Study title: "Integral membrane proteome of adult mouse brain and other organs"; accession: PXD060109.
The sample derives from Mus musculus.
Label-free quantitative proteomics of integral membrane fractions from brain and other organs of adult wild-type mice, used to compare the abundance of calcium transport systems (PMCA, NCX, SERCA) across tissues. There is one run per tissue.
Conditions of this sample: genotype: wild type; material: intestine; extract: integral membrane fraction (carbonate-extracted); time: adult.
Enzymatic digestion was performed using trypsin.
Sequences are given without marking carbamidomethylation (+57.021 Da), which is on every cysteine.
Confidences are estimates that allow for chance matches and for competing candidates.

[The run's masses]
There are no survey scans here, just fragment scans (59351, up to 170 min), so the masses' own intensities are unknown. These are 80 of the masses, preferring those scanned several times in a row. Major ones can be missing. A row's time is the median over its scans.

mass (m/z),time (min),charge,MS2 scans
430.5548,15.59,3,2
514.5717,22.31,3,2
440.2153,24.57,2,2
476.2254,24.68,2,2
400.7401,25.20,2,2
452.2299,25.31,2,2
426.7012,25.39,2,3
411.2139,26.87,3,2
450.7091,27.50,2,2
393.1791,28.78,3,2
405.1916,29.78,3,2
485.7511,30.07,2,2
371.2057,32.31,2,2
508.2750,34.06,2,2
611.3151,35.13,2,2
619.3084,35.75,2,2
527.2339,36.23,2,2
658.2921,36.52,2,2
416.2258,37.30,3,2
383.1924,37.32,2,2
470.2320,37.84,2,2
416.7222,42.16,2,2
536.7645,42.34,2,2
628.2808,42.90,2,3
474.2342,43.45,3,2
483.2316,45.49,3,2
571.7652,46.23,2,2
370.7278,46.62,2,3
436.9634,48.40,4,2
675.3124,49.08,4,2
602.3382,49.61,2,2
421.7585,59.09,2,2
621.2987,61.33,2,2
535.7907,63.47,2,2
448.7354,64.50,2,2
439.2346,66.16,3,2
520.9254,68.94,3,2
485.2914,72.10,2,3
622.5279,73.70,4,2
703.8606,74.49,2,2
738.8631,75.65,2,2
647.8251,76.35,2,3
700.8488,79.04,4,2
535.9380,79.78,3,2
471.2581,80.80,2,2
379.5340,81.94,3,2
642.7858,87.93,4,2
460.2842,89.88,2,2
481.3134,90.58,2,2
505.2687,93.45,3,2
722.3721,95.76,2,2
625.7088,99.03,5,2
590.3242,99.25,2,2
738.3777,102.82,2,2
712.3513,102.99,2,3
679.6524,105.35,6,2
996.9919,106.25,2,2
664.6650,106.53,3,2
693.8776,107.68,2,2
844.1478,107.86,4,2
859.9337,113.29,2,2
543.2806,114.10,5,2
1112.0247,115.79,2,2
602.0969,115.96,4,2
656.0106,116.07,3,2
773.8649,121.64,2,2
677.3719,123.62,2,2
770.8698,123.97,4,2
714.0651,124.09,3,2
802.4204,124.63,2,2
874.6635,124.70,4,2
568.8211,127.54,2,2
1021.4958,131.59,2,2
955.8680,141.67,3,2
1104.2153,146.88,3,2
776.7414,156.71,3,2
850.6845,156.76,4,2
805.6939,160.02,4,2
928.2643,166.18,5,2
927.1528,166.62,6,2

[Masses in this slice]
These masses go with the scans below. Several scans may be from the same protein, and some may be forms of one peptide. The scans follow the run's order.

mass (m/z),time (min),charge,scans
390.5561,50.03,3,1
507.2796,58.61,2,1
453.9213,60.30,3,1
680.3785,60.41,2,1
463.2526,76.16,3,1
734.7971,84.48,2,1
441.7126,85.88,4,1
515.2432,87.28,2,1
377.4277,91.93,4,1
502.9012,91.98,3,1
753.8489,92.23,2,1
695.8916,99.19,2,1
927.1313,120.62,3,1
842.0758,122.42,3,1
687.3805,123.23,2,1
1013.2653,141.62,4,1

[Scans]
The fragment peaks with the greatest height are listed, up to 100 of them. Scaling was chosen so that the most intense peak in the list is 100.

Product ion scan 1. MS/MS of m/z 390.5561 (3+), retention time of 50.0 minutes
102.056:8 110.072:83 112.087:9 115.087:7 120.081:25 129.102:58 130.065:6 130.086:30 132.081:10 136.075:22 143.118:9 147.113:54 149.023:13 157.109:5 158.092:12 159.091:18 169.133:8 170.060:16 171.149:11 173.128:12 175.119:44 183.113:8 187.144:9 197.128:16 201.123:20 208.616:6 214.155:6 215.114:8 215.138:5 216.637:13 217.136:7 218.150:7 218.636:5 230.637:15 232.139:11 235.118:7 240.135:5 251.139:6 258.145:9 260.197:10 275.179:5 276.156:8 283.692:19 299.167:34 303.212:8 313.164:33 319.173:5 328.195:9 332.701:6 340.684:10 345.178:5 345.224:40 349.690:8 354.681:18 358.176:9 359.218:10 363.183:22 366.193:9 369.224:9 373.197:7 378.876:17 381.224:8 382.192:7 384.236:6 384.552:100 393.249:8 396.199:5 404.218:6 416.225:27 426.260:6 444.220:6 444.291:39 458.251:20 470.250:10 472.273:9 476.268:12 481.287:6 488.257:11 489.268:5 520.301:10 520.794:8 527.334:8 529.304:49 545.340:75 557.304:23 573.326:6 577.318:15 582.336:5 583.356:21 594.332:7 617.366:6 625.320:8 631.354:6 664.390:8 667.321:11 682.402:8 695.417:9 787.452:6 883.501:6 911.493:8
Ions assigned: 175.12: y1; 232.14: y2; 345.22: y3; 444.29: y4; 545.34: y5; 682.40: y6; 488.26: b4; 625.32: b5; 313.16: b5++; 157.11: y1-H2O; 158.09: y1-NH3; 215.11: y2-NH3; 328.20: y3-NH3; 527.33: y5-H2O; 664.39: y6-H2O; 332.70: y6-H2O++; 381.22: y7-H2O++; 373.20: b3-H2O; 470.25: b4-H2O; 354.68: b6-H2O++; 404.22: b7-H2O++; 489.27: b9-H2O++; 384.55: p-H2O+++; 110.07: H immonium; 112.09: R-NH3 immonium; 120.08: F immonium
Call: RFSPHTVLGR
Posterior probability: 0.99
Source protein: NPC1-like intracellular cholesterol transporter 1 (Npc1l1, Q6T3U4)
Probably mixed in: LNRPLTLSEK [z=3] - 147.11: y1; 276.16: y2; 384.24: b3; 476.27: y4; 481.29: b4; 577.32: y5; 695.42: b6; 787.45: y7

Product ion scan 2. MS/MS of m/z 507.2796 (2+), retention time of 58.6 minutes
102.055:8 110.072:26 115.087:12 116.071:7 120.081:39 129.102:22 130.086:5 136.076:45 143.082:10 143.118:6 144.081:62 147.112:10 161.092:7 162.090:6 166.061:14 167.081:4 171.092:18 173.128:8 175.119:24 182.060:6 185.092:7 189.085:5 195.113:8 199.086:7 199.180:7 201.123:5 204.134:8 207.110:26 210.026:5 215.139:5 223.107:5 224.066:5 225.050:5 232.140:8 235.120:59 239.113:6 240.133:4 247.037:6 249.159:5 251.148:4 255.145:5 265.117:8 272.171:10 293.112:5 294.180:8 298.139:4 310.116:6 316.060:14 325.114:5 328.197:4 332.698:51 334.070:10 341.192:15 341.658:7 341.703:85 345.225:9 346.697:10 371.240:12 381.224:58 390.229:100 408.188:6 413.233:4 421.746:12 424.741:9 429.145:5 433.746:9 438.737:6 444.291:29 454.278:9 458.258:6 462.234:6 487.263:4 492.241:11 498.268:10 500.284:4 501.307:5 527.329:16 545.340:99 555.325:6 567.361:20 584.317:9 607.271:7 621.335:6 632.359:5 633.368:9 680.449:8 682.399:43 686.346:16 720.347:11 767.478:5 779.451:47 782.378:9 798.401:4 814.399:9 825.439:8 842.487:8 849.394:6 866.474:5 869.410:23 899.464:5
Compared with scan 1, the neutral mass is about 156.10 Da lighter. The peaks in common include that scan's y1, y2, y3, y4, y5 and y6.
Ions assigned: 175.12: y1; 232.14: y2; 345.23: y3; 444.29: y4; 545.34: y5; 682.40: y6; 341.70: y6++; 779.45: y7; 390.23: y7++; 433.75: y8++; 328.20: y3-NH3; 527.33: y5-H2O; 332.70: y6-H2O++; 381.22: y7-H2O++; 424.74: y8-H2O++; 207.11: a2; 167.08: internal SP-H2O; 173.13: internal TV-CO; 185.09: internal SP; 201.12: internal TV; 235.12: internal PH; 239.11: internal HT; 110.07: H immonium; 120.08: F immonium
Call: FSPHTVLGR
Posterior probability: 0.99
Source protein: NPC1-like intracellular cholesterol transporter 1 (Npc1l1, Q6T3U4)

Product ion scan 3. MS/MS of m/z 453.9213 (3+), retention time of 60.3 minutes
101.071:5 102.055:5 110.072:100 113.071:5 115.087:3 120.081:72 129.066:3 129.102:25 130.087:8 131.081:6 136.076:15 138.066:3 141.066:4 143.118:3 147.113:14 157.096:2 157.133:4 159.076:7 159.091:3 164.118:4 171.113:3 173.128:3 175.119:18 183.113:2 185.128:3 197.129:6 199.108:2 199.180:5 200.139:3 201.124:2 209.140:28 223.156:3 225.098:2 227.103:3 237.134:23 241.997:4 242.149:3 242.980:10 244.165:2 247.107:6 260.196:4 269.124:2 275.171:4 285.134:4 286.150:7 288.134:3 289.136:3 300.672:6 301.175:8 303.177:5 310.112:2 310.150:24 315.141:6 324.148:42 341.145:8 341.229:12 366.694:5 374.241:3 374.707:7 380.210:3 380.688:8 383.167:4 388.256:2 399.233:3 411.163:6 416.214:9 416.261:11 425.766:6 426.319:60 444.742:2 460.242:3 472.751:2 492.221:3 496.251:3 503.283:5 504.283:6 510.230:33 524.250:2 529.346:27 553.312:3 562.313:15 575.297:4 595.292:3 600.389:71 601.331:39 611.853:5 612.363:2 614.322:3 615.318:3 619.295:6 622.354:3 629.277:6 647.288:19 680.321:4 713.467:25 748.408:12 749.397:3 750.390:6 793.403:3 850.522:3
Ions assigned: 175.12: y1; 303.18: y2; 416.26: y3; 529.35: y4; 713.47: y6; 850.52: y7; 425.77: y7++; 562.31: y10++; 611.85: y11++; 237.13: b2; 510.23: b5; 647.29: b6; 324.15: b6++; 380.69: b7++; 416.21: b8++; 472.75: b9++; 286.15: y2-NH3; 399.23: y3-NH3; 503.28: y9-NH3++; 553.31: y10-H2O++; 492.22: b5-H2O; 629.28: b6-H2O; 315.14: b6-H2O++; 209.14: a2; 619.30: a6; 131.08: internal TG-CO; 141.07: internal TG-H2O; 157.13: internal LA-CO; 159.08: internal TG; 173.13: internal VT-CO; 183.11: internal VT-H2O; 185.13: internal LA; 201.12: internal VT; 242.15: internal LQ; 310.11: internal GDH; 411.16: internal TGDH; 101.07: Q immonium; 110.07: H immonium
Call: HVTGDHLALLQR
Posterior probability: 0.99
Source protein: NPC1-like intracellular cholesterol transporter 1 (Npc1l1, Q6T3U4)

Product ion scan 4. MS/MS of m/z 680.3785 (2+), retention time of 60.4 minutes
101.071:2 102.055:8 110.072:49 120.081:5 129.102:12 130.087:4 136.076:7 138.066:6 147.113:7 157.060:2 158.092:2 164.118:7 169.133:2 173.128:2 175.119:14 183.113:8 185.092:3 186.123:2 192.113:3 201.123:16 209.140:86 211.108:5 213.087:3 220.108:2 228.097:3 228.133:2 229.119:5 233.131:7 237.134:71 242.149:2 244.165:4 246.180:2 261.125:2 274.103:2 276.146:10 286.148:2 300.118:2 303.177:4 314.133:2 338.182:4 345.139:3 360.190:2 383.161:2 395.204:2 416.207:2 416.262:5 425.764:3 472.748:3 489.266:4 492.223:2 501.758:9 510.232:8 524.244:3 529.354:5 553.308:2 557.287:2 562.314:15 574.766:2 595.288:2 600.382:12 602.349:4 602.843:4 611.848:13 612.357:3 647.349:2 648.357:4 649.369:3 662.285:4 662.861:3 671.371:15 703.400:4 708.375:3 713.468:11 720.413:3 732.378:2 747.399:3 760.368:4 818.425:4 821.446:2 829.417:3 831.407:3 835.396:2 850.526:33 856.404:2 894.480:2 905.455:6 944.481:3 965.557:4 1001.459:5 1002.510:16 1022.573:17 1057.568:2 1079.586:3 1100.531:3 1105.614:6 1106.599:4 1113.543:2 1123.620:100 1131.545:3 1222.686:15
The same neutral mass as scan 3, in a different charge state and at about the same time. Recurring here: scan 3's y1, y2, y3, y6, y7, y7++, y10++ and y11++.
Ions assigned: 175.12: y1; 303.18: y2; 416.26: y3; 600.38: y5; 713.47: y6; 850.53: y7; 425.76: y7++; 965.56: y8; 1022.57: y9; 1123.62: y10; 562.31: y10++; 1222.69: y11; 611.85: y11++; 237.13: b2; 338.18: b3; 395.20: b4; 510.23: b5; 760.37: b7; 831.41: b8; 416.21: b8++; 472.75: b9++; 1057.57: b10; 158.09: y1-NH3; 286.15: y2-NH3; 1105.61: y10-H2O; 1106.60: y10-NH3; 553.31: y10-H2O++; 602.84: y11-H2O++; 492.22: b5-H2O; 209.14: a2; 732.38: a7; 671.37: p-H2O++; 173.13: internal VT-CO; 183.11: internal VT-H2O; 201.12: internal VT; 242.15: internal LQ; 274.10: internal TGD; 101.07: Q immonium; 110.07: H immonium
Call: HVTGDHLALLQR
Posterior probability: 0.99
Source protein: NPC1-like intracellular cholesterol transporter 1 (Npc1l1, Q6T3U4)

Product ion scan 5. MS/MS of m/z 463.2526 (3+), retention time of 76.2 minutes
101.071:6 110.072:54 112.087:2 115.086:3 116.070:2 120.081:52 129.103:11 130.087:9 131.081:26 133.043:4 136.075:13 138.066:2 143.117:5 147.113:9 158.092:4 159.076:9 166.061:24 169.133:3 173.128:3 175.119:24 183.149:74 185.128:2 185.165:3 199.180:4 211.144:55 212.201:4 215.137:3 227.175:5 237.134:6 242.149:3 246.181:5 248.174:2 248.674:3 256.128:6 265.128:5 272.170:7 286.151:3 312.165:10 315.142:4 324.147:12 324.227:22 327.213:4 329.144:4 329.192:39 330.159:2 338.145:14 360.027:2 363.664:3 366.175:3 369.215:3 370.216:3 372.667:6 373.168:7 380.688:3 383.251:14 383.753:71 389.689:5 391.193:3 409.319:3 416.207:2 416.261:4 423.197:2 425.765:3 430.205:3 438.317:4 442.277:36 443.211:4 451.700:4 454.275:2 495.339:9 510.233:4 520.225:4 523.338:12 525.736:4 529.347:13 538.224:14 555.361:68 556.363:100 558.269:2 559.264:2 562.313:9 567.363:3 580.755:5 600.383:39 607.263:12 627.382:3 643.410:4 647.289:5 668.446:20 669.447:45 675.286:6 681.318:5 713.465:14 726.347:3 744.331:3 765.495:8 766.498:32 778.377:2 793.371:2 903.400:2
Relative to scan 4, the neutral mass is about 27.99 Da heavier. The peaks in common include scan 4's y1, y3, y5, y6, y7++ and y10++. Moved by the same mass, divided by the ion's charge: that scan's b2 to 265.13, b3 to 366.18, b4 to 423.20, b5 to 538.22, b8++ to 430.21.
Ions assigned: 175.12: y1; 416.26: y3; 529.35: y4; 600.38: y5; 713.47: y6; 425.77: y7++; 562.31: y10++; 166.06: b1; 265.13: b2; 366.18: b3; 423.20: b4; 538.22: b5; 675.29: b6; 338.15: b6++; 430.21: b8++; 158.09: y1-NH3; 286.15: y2-NH3; 329.14: b6-H2O++; 138.07: a1; 237.13: a2; 510.23: a5; 647.29: a6; 373.17: internal VTGD; 101.07: Q immonium; 110.07: H immonium; 112.09: R-NH3 immonium
Call: (fo)-HVTGDHLALLQR
Posterior probability: 0.65
Not ruled out: HVT(fo)GDHLALLQR (0.05)
Source protein: NPC1-like intracellular cholesterol transporter 1 (Npc1l1, Q6T3U4), if the peptide is right

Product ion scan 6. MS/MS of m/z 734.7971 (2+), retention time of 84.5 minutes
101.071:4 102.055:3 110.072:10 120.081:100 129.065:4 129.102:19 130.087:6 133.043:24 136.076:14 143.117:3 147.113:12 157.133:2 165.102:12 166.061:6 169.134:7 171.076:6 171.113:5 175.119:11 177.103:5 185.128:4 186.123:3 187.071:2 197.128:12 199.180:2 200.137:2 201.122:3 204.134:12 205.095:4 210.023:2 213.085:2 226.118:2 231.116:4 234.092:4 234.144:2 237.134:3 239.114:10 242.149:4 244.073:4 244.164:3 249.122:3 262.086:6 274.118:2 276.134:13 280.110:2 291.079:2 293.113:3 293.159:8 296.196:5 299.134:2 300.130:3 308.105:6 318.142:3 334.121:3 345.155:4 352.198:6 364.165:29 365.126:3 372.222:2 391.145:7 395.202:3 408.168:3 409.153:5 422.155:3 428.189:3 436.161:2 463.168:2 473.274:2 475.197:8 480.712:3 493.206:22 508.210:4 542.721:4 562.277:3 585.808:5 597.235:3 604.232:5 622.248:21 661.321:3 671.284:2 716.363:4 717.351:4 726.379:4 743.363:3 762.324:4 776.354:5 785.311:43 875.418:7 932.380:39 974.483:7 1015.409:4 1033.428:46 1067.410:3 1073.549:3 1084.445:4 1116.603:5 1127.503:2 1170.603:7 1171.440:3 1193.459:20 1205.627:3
Ions assigned: 147.11: y1; 204.13: y2; 364.17: y3; 493.21: y4; 622.25: y5; 785.31: y6; 932.38: y7; 1033.43: y8; 1193.46: y9; 597.24: y9++; 129.07: b2; 276.13: b3; 436.16: b4; 129.10: y1-H2O; 130.09: y1-NH3; 186.12: y2-H2O; 475.20: y4-H2O; 1015.41: y8-H2O; 508.21: y8-H2O++; 101.07: a2; 408.17: a4; 177.10: internal GF-CO; 205.10: internal GF; 234.09: internal CT-CO; 244.07: internal CT-H2O; 249.12: internal TF; 262.09: internal CT; 280.11: internal FC-CO; 293.11: internal YE; 308.11: internal FC; 365.13: internal GFC; 391.15: internal FCT-H2O; 409.15: internal FCT; 422.16: internal YEE; 102.06: E immonium; 120.08: F immonium; 133.04: C(cam) immonium; 136.08: Y immonium
Call: AGFCTFYEECGK
Posterior probability: 0.99
Source protein: NPC1-like intracellular cholesterol transporter 1 (Npc1l1, Q6T3U4)

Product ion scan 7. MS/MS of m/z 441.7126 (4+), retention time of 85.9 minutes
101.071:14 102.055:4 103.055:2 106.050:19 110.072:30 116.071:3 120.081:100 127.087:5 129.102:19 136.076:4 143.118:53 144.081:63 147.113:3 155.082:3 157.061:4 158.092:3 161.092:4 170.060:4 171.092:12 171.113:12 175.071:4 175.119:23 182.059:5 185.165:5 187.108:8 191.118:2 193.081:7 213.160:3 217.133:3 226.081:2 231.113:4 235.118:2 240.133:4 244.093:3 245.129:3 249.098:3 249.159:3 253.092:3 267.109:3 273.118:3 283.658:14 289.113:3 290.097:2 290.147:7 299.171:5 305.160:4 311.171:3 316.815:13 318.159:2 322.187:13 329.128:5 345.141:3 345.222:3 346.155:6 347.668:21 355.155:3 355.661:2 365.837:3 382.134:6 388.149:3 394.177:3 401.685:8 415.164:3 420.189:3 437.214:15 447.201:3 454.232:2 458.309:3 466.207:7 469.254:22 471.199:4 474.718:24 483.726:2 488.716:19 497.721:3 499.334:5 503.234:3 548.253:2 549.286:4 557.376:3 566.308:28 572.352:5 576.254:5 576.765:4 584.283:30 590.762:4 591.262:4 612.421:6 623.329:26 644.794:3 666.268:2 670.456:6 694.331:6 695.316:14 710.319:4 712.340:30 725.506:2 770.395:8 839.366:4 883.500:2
Ions assigned: 175.12: y1; 322.19: y2; 469.25: y3; 566.31: y4; 283.66: y4++; 623.33: y5; 770.40: y6; 454.23: y7++; 644.79: y10++; 497.72: b8++; 158.09: y1-NH3; 305.16: y2-NH3; 549.29: y4-NH3; 240.13: b2-H2O; 311.17: b3-H2O; 710.32: b6-H2O; 839.37: b7-H2O; 420.19: b7-H2O++; 488.72: b8-H2O++; 590.76: b10-H2O++; 102.06: a1; 437.21: p-H2O++++; 382.13: internal HDE; 471.20: internal AFHD; 110.07: H immonium; 120.08: F immonium; 591.26: b10-H2O++ M+1
Call: EKAFHDEHFGPFFR
Posterior probability: 0.99
Source protein: NPC1-like intracellular cholesterol transporter 1 (Npc1l1, Q6T3U4)

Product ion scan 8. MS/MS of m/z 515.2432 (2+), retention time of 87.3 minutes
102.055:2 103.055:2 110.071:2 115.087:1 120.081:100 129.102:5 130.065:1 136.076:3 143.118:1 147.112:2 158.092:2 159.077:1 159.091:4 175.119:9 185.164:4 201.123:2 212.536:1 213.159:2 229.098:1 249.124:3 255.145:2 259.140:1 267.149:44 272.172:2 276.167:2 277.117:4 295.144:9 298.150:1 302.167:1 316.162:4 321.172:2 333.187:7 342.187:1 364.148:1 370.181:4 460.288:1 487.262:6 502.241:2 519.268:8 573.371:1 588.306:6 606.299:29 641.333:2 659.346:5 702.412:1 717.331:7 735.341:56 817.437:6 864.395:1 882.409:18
Ions assigned: 175.12: y1; 276.17: y2; 333.19: y3; 519.27: y4; 606.30: y5; 735.34: y6; 882.41: y7; 295.14: b2; 158.09: y1-NH3; 259.14: y2-NH3; 316.16: y3-NH3; 502.24: y4-NH3; 717.33: y6-H2O; 864.40: y7-H2O; 267.15: a2; 159.08: internal GT; 249.12: internal FE-CO; 277.12: internal FE; 364.15: internal FES; 102.06: E immonium; 120.08: F immonium; 159.09: W immonium
Call: FFESWGTR
Posterior probability: 0.99
Source protein: NPC1-like intracellular cholesterol transporter 1 (Npc1l1, Q6T3U4)

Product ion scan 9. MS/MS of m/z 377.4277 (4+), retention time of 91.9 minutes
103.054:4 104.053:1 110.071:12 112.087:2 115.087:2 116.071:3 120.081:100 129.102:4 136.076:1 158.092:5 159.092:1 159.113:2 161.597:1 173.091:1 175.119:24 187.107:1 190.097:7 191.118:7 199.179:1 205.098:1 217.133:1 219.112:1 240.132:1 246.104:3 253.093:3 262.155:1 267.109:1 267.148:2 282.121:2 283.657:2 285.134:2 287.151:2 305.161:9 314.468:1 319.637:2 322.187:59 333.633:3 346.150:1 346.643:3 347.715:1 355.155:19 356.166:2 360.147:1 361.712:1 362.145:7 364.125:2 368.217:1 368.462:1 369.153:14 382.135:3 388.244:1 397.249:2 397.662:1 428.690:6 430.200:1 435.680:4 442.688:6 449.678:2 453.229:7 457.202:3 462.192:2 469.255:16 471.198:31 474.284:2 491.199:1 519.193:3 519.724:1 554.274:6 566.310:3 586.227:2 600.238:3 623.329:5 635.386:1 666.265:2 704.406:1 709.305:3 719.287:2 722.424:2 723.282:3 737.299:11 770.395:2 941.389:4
Compared with scan 7, this peptide measures about 257.14 Da lighter. Shared peaks include that scan's y1, y2, y3, y4, y4++, y5 and y6. Shifted by that mass, divided by the ion's charge: scan 7's b8++ to 369.15 (b6++ here).
Ions assigned: 175.12: y1; 322.19: y2; 161.60: y2++; 469.26: y3; 566.31: y4; 283.66: y4++; 623.33: y5; 770.40: y6; 430.20: y10+++; 219.11: b2; 471.20: b4; 600.24: b5; 737.30: b6; 369.15: b6++; 442.69: b7++; 941.39: b8; 314.47: b8+++; 519.72: b9++; 158.09: y1-NH3; 305.16: y2-NH3; 719.29: b6-H2O; 360.15: b6-H2O++; 462.19: b8-H2O++; 191.12: a2; 709.31: a6; 205.10: internal FG; 253.09: internal HD; 267.11: internal EH; 285.13: internal FH; 364.13: internal HDE-H2O; 382.14: internal HDE; 519.19: internal HDEH; 110.07: H immonium; 112.09: R-NH3 immonium; 120.08: F immonium
Call: AFHDEHFGPFFR
Posterior probability: 0.99
Source protein: NPC1-like intracellular cholesterol transporter 1 (Npc1l1, Q6T3U4)

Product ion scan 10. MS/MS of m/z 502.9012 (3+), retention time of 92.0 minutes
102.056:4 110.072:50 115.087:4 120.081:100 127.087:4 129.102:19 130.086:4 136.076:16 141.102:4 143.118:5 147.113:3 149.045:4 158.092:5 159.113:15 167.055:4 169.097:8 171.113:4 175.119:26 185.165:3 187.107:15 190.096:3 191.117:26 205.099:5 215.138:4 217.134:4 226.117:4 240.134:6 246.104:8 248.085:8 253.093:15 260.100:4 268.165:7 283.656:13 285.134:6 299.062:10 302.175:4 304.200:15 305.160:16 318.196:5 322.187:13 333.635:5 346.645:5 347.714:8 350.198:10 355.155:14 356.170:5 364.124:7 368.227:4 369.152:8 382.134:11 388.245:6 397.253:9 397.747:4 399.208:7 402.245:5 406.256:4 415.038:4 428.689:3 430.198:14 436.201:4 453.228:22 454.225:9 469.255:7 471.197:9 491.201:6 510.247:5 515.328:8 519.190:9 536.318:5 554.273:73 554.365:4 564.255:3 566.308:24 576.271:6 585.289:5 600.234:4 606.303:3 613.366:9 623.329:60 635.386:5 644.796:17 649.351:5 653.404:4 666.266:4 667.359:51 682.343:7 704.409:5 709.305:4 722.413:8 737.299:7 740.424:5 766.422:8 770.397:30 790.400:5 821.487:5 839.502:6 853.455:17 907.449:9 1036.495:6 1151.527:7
The same neutral mass as scan 9, at another charge and at about the same time. The peaks in common include scan 9's y1, y2, y3, y4, y4++, y5, y6 and y10+++.
Ions assigned: 175.12: y1; 322.19: y2; 469.26: y3; 566.31: y4; 283.66: y4++; 623.33: y5; 770.40: y6; 907.45: y7; 1036.50: y8; 1151.53: y9; 576.27: y9++; 644.80: y10++; 430.20: y10+++; 356.17: b3; 471.20: b4; 600.23: b5; 737.30: b6; 369.15: b6++; 158.09: y1-NH3; 305.16: y2-NH3; 606.30: y5-NH3; 191.12: a2; 709.31: a6; 253.09: internal HD; 285.13: internal FH; 364.12: internal HDE-H2O; 382.13: internal HDE; 519.19: internal HDEH; 102.06: E immonium; 110.07: H immonium; 120.08: F immonium
Call: AFHDEHFGPFFR
Posterior probability: 0.99
Source protein: NPC1-like intracellular cholesterol transporter 1 (Npc1l1, Q6T3U4)

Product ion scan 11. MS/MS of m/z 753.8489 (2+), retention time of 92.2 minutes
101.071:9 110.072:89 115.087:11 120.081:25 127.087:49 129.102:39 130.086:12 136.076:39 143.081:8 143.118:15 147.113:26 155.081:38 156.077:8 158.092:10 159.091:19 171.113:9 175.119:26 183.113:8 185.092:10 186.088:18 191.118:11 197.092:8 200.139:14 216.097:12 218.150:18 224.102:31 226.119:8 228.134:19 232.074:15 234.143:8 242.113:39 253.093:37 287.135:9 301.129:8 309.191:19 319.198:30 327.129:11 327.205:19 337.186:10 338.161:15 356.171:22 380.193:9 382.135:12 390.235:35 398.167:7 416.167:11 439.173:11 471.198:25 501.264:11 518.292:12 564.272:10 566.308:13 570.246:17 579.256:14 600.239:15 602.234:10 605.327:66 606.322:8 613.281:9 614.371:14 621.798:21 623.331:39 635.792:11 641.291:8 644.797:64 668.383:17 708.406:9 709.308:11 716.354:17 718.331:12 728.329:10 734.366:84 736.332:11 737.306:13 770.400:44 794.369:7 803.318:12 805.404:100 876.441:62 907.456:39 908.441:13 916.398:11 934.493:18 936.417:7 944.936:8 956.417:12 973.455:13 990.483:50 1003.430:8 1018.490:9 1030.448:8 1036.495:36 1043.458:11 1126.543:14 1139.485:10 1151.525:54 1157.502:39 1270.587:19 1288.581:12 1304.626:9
The same neutral mass as scan 10, at another charge and at about the same time. Recurring here: that scan's y1, y4, y5, y6, y7, y8, y9 and y10++.
Ions assigned: 175.12: y1; 566.31: y4; 623.33: y5; 770.40: y6; 907.46: y7; 1036.50: y8; 1151.53: y9; 1288.58: y10; 644.80: y10++; 718.33: y11++; 356.17: b3; 471.20: b4; 600.24: b5; 737.31: b6; 158.09: y1-NH3; 1018.49: y8-H2O; 635.79: y10-H2O++; 338.16: b3-H2O; 191.12: a2; 709.31: a6; 382.14: internal HDE; 110.07: H immonium; 120.08: F immonium
Call: AFHDEHFGPFFR
Posterior probability: 0.99
Source protein: NPC1-like intracellular cholesterol transporter 1 (Npc1l1, Q6T3U4)

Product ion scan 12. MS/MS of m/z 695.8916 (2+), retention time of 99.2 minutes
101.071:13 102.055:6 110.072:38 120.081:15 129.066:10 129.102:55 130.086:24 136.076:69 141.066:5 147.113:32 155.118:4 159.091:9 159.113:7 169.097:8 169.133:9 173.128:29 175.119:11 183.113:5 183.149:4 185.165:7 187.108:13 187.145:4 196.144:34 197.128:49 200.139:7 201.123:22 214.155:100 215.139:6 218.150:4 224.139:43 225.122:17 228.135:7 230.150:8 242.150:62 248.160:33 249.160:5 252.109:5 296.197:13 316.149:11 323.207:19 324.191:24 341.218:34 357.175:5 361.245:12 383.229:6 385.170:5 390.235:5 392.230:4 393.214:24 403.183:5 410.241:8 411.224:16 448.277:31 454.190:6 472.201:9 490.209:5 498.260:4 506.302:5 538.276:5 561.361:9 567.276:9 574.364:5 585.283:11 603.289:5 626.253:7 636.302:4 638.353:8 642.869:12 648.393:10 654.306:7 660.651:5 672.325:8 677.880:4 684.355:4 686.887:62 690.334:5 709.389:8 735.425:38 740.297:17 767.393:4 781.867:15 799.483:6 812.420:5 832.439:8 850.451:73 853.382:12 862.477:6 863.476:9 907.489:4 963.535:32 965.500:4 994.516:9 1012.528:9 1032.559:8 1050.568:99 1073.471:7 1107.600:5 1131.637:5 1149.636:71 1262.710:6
Ions assigned: 147.11: y1; 248.16: y2; 361.25: y3; 448.28: y4; 561.36: y5; 648.39: y6; 735.43: y7; 850.45: y8; 963.54: y9; 1050.57: y10; 1149.64: y11; 1262.71: y12; 242.15: b2; 341.22: b3; 129.10: y1-H2O; 130.09: y1-NH3; 230.15: y2-H2O; 832.44: y8-H2O; 1032.56: y10-H2O; 224.14: b2-H2O; 225.12: b2-NH3; 323.21: b3-H2O; 324.19: b3-NH3; 410.24: b4-H2O; 411.22: b4-NH3; 638.35: b6-H2O; 812.42: b8-H2O; 1012.53: b10-H2O; 101.07: a1; 214.16: a2; 686.89: p-H2O++; 159.11: internal VS-CO; 169.10: internal VS-H2O; 173.13: internal SL-CO; 183.11: internal SL-H2O; 187.11: internal VS; 187.15: internal IT-CO; 197.13: internal IT-H2O; 201.12: internal SL; 215.14: internal IT; 316.15: internal SLD; 403.18: internal SLDS
Call: QLVSLDSSLSITK
Posterior probability: 0.99
Source protein: NPC1-like intracellular cholesterol transporter 1 (Npc1l1, Q6T3U4)

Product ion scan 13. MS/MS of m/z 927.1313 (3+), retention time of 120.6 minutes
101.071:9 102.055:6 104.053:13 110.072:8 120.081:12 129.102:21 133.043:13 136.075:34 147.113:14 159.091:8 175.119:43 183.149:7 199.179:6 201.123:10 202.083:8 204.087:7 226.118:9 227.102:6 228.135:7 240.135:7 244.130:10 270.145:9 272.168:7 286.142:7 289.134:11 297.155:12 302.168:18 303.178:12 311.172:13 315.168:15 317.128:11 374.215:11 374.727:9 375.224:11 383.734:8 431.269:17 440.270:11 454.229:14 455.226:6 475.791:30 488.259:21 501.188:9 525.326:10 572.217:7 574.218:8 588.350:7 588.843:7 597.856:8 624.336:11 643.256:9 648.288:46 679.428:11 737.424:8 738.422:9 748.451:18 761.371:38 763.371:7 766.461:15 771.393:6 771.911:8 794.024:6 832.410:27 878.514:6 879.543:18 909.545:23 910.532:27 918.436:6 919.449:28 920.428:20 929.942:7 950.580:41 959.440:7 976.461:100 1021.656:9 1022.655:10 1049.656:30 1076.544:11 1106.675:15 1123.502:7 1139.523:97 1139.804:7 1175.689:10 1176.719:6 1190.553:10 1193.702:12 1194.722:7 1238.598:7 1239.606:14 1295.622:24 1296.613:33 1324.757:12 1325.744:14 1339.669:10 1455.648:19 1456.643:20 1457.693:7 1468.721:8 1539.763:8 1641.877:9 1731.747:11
Ions assigned: 175.12: y1; 303.18: y2; 374.22: y3; 488.26: y4; 648.29: y5; 761.37: y6; 832.41: y7; 919.45: y8; 976.46: y9; 1139.52: y10; 1238.60: y11; 1295.62: y12; 1455.65: y13; 679.43: b7; 766.46: b8; 383.73: b8++; 879.54: b9; 440.27: b9++; 950.58: b10; 475.79: b10++; 1049.66: b11; 525.33: b11++; 1106.68: b12; 1193.70: b13; 1324.76: b14; 771.39: b16++; 959.44: y9-NH3; 120.08: b2-NH3++; 748.45: b8-H2O; 374.73: b8-H2O++; 375.22: b8-NH3++; 431.27: b9-H2O++; 1175.69: b13-H2O; 588.35: b13-H2O++; 588.84: b13-NH3++; 1021.66: a11; 201.12: internal SL; 226.12: internal VGS-H2O; 228.14: internal AVG; 240.14: internal PAA; 244.13: internal VGS; 311.17: internal PAAA; 315.17: internal AVGS; 317.13: internal CGV; 101.07: Q immonium; 104.05: M immonium; 133.04: C(cam) immonium; 136.08: Y immonium; 1022.66: a11 M+1; 1456.64: y13 M+1
Call: VRIPAAASLAVGSMCGVYGSALCNAQR
Posterior probability: 0.99
Source protein: NPC1-like intracellular cholesterol transporter 1 (Npc1l1, Q6T3U4)

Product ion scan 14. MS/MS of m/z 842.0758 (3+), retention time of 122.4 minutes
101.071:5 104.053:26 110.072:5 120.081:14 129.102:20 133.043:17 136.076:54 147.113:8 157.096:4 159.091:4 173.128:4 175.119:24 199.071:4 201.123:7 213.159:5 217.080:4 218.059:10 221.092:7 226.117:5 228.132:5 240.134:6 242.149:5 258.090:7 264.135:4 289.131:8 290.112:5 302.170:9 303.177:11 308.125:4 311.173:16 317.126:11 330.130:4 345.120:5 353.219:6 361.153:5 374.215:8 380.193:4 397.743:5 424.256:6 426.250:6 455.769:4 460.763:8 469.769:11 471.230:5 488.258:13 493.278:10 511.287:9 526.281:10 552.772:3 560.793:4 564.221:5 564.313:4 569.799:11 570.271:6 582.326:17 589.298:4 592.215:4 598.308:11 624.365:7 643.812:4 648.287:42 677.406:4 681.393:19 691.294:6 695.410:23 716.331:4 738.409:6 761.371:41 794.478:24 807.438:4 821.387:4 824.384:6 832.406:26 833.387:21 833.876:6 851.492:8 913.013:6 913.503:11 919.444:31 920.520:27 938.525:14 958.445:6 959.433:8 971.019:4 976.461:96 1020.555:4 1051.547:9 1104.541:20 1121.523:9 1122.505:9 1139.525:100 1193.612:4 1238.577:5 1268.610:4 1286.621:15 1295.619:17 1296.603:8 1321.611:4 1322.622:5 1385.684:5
Relative to scan 13, this peptide measures about 255.17 Da lighter. The peaks in common include scan 13's y5, y6, y7, y8, y9, y10, y11 and y12. Moved by the same mass: that scan's b7 to 424.26 (b5 here), b8 to 511.29 (b6 here), b9 to 624.37 (b7 here), b10 to 695.41 (b8 here), b11 to 794.48 (b9 here).
Ions assigned: 175.12: y1; 303.18: y2; 374.22: y3; 488.26: y4; 648.29: y5; 761.37: y6; 832.41: y7; 919.44: y8; 976.46: y9; 1139.53: y10; 570.27: y10++; 1238.58: y11; 1295.62: y12; 353.22: b4; 424.26: b5; 511.29: b6; 624.37: b7; 695.41: b8; 794.48: b9; 851.49: b10; 938.53: b11; 1286.62: b14; 1385.68: b15; 471.23: y4-NH3; 958.45: y9-H2O; 959.43: y9-NH3; 1121.52: y10-H2O; 1122.51: y10-NH3; 493.28: b6-H2O; 677.41: b8-H2O; 920.52: b11-H2O; 1051.55: b12-H2O; 1268.61: b14-H2O; 129.10: internal VG-CO; 157.10: internal VG; 173.13: internal SL-CO; 201.12: internal SL; 218.06: internal CG; 221.09: internal YG; 228.13: internal AVG; 240.13: internal PAA; 290.11: internal YGS-H2O; 308.13: internal YGS; 311.17: internal PAAA; 317.13: internal CGV; 101.07: Q immonium; 104.05: M immonium; 133.04: C(cam) immonium; 136.08: Y immonium
Call: IPAAASLAVGSMCGVYGSALCNAQR
Posterior probability: 0.99
Source protein: NPC1-like intracellular cholesterol transporter 1 (Npc1l1, Q6T3U4)

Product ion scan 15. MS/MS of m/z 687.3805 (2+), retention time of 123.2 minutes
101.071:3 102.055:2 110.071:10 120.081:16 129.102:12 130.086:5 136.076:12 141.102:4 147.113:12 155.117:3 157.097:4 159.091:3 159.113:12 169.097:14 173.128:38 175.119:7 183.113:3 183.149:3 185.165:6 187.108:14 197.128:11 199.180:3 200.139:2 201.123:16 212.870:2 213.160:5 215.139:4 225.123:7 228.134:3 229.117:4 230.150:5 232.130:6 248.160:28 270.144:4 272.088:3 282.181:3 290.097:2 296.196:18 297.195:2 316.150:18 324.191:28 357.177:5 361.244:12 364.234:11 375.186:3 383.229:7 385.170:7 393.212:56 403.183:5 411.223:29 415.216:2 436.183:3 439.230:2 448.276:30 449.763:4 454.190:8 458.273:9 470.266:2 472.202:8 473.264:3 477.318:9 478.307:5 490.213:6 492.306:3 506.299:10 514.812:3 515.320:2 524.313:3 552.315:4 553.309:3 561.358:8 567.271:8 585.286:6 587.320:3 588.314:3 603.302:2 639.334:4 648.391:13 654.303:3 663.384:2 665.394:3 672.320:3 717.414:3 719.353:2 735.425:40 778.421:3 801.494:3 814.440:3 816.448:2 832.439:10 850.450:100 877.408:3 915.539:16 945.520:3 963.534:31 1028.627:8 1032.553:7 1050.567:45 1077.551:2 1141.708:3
Relative to scan 12, the neutral mass is about 17.02 Da lighter. The peaks in common include scan 12's y3, y4, y5, y6, y7, y8, y9 and y10. Shifted by that mass: that scan's b2 to 225.12, b3 to 324.19.
Ions assigned: 147.11: y1; 248.16: y2; 361.24: y3; 448.28: y4; 561.36: y5; 648.39: y6; 735.43: y7; 850.45: y8; 963.53: y9; 1050.57: y10; 225.12: b2; 324.19: b3; 411.22: b4; 639.33: b6; 129.10: y1-H2O; 130.09: y1-NH3; 230.15: y2-H2O; 717.41: y7-H2O; 832.44: y8-H2O; 945.52: y9-H2O; 473.26: y9-H2O++; 1032.55: y10-H2O; 393.21: b4-H2O; 506.30: b5-H2O; 197.13: a2; 296.20: a3; 383.23: a4; 159.11: internal VS-CO; 169.10: internal VS-H2O; 173.13: internal SL-CO; 183.11: internal SL-H2O; 185.17: internal LV-CO; 187.11: internal VS; 201.12: internal SL; 213.16: internal LV; 215.14: internal IT; 229.12: internal LD; 272.09: internal DSS-H2O; 290.10: internal DSS; 316.15: internal SLD; 375.19: internal SSLS; 403.18: internal SLDS; 415.22: internal VSLD; 101.07: Q immonium
Call: (pyro)-QLVSLDSSLSITK
Posterior probability: 0.99
Source protein: NPC1-like intracellular cholesterol transporter 1 (Npc1l1, Q6T3U4)

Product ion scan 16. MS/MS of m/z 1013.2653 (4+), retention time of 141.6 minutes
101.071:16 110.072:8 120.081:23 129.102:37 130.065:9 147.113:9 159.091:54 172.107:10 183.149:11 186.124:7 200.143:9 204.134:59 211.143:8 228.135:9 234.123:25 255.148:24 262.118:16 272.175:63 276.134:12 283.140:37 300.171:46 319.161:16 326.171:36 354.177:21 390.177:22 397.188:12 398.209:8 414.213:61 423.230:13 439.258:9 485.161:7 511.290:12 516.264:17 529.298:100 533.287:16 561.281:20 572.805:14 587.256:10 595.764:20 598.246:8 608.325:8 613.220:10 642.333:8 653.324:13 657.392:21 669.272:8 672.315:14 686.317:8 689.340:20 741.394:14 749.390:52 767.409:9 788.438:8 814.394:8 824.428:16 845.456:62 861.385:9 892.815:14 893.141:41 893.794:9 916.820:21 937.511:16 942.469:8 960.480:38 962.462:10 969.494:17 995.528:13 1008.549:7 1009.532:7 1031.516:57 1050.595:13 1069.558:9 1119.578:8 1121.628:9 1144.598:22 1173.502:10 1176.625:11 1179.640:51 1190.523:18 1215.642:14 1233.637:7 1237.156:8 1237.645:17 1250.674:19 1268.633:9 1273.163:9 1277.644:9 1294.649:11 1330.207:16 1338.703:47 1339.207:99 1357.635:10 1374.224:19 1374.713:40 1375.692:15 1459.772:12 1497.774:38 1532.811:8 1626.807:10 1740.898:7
Ions assigned: 147.11: y1; 204.13: y2; 319.16: y3; 529.30: y5; 657.39: y6; 788.44: y7; 845.46: y8; 423.23: y8++; 960.48: y9; 1031.52: y10; 516.26: y10++; 1144.60: y11; 572.81: y11++; 1215.64: y12; 608.33: y12++; 1497.77: y15; 749.39: y15++; 1626.81: y16; 995.53: y19++; 1119.58: y21++; 1233.64: y23++; 1338.70: y25++; 892.82: y25+++; 1374.22: y26++; 300.17: b2; 414.21: b3; 561.28: b4; 689.34: b5; 861.39: b7; 1190.52: b11; 129.10: y1-H2O; 186.12: y2-H2O; 511.29: y5-H2O; 942.47: y9-H2O; 397.19: b3-NH3; 672.32: b5-NH3; 1173.50: b11-NH3; 1268.63: b23-NH3++; 272.18: a2; 533.29: a4; 183.15: internal PL-CO; 211.14: internal PL; 228.14: internal LN; 234.12: internal NF-CO; 262.12: internal NF; 276.13: internal FQ; 283.14: internal PGQ; 326.17: internal PLD; 354.18: internal PGQA; 390.18: internal NFQ; 439.26: internal PLDI; 101.07: Q immonium; 110.07: H immonium; 120.08: F immonium; 159.09: W immonium; 1339.21: y25++ M+1
Call: WLNFQGDTGNGLAPLDITFHLLEPGQALADGMKPLDGK
Posterior probability: 0.99
Source protein: NPC1-like intracellular cholesterol transporter 1 (Npc1l1, Q6T3U4)

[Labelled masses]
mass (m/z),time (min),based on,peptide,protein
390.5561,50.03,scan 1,RFSPHTVLGR,Npc1l1
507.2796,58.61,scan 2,FSPHTVLGR,Npc1l1
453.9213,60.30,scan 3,HVTGDHLALLQR,Npc1l1
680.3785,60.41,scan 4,HVTGDHLALLQR,Npc1l1
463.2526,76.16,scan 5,(fo)-HVTGDHLALLQR (uncertain),"Npc1l1, if the peptide is right"
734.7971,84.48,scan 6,AGFCTFYEECGK,Npc1l1
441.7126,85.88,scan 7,EKAFHDEHFGPFFR,Npc1l1
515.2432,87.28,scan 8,FFESWGTR,Npc1l1
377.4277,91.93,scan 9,AFHDEHFGPFFR,Npc1l1
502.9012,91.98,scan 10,AFHDEHFGPFFR,Npc1l1
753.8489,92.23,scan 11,AFHDEHFGPFFR,Npc1l1
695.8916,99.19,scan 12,QLVSLDSSLSITK,Npc1l1
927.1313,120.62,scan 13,VRIPAAASLAVGSMCGVYGSALCNAQR,Npc1l1
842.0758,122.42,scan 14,IPAAASLAVGSMCGVYGSALCNAQR,Npc1l1
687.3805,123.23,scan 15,(pyro)-QLVSLDSSLSITK,Npc1l1
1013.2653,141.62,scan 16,WLNFQGDTGNGLAPLDITFHLLEPGQALADGMKPLDGK,Npc1l1

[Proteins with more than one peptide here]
- Scans 1, 2, 3, 4, 6, 7, 8, 9, 10, 11, 12, 13, 14, 15 and 16: 11 peptides of NPC1-like intracellular cholesterol transporter 1 (Npc1l1, Q6T3U4). These scans cover residues 29-40, 64-75, 95-107, 175-239, 330-347 and 393-406 of its 1333 residues. Scan 5 may belong here too.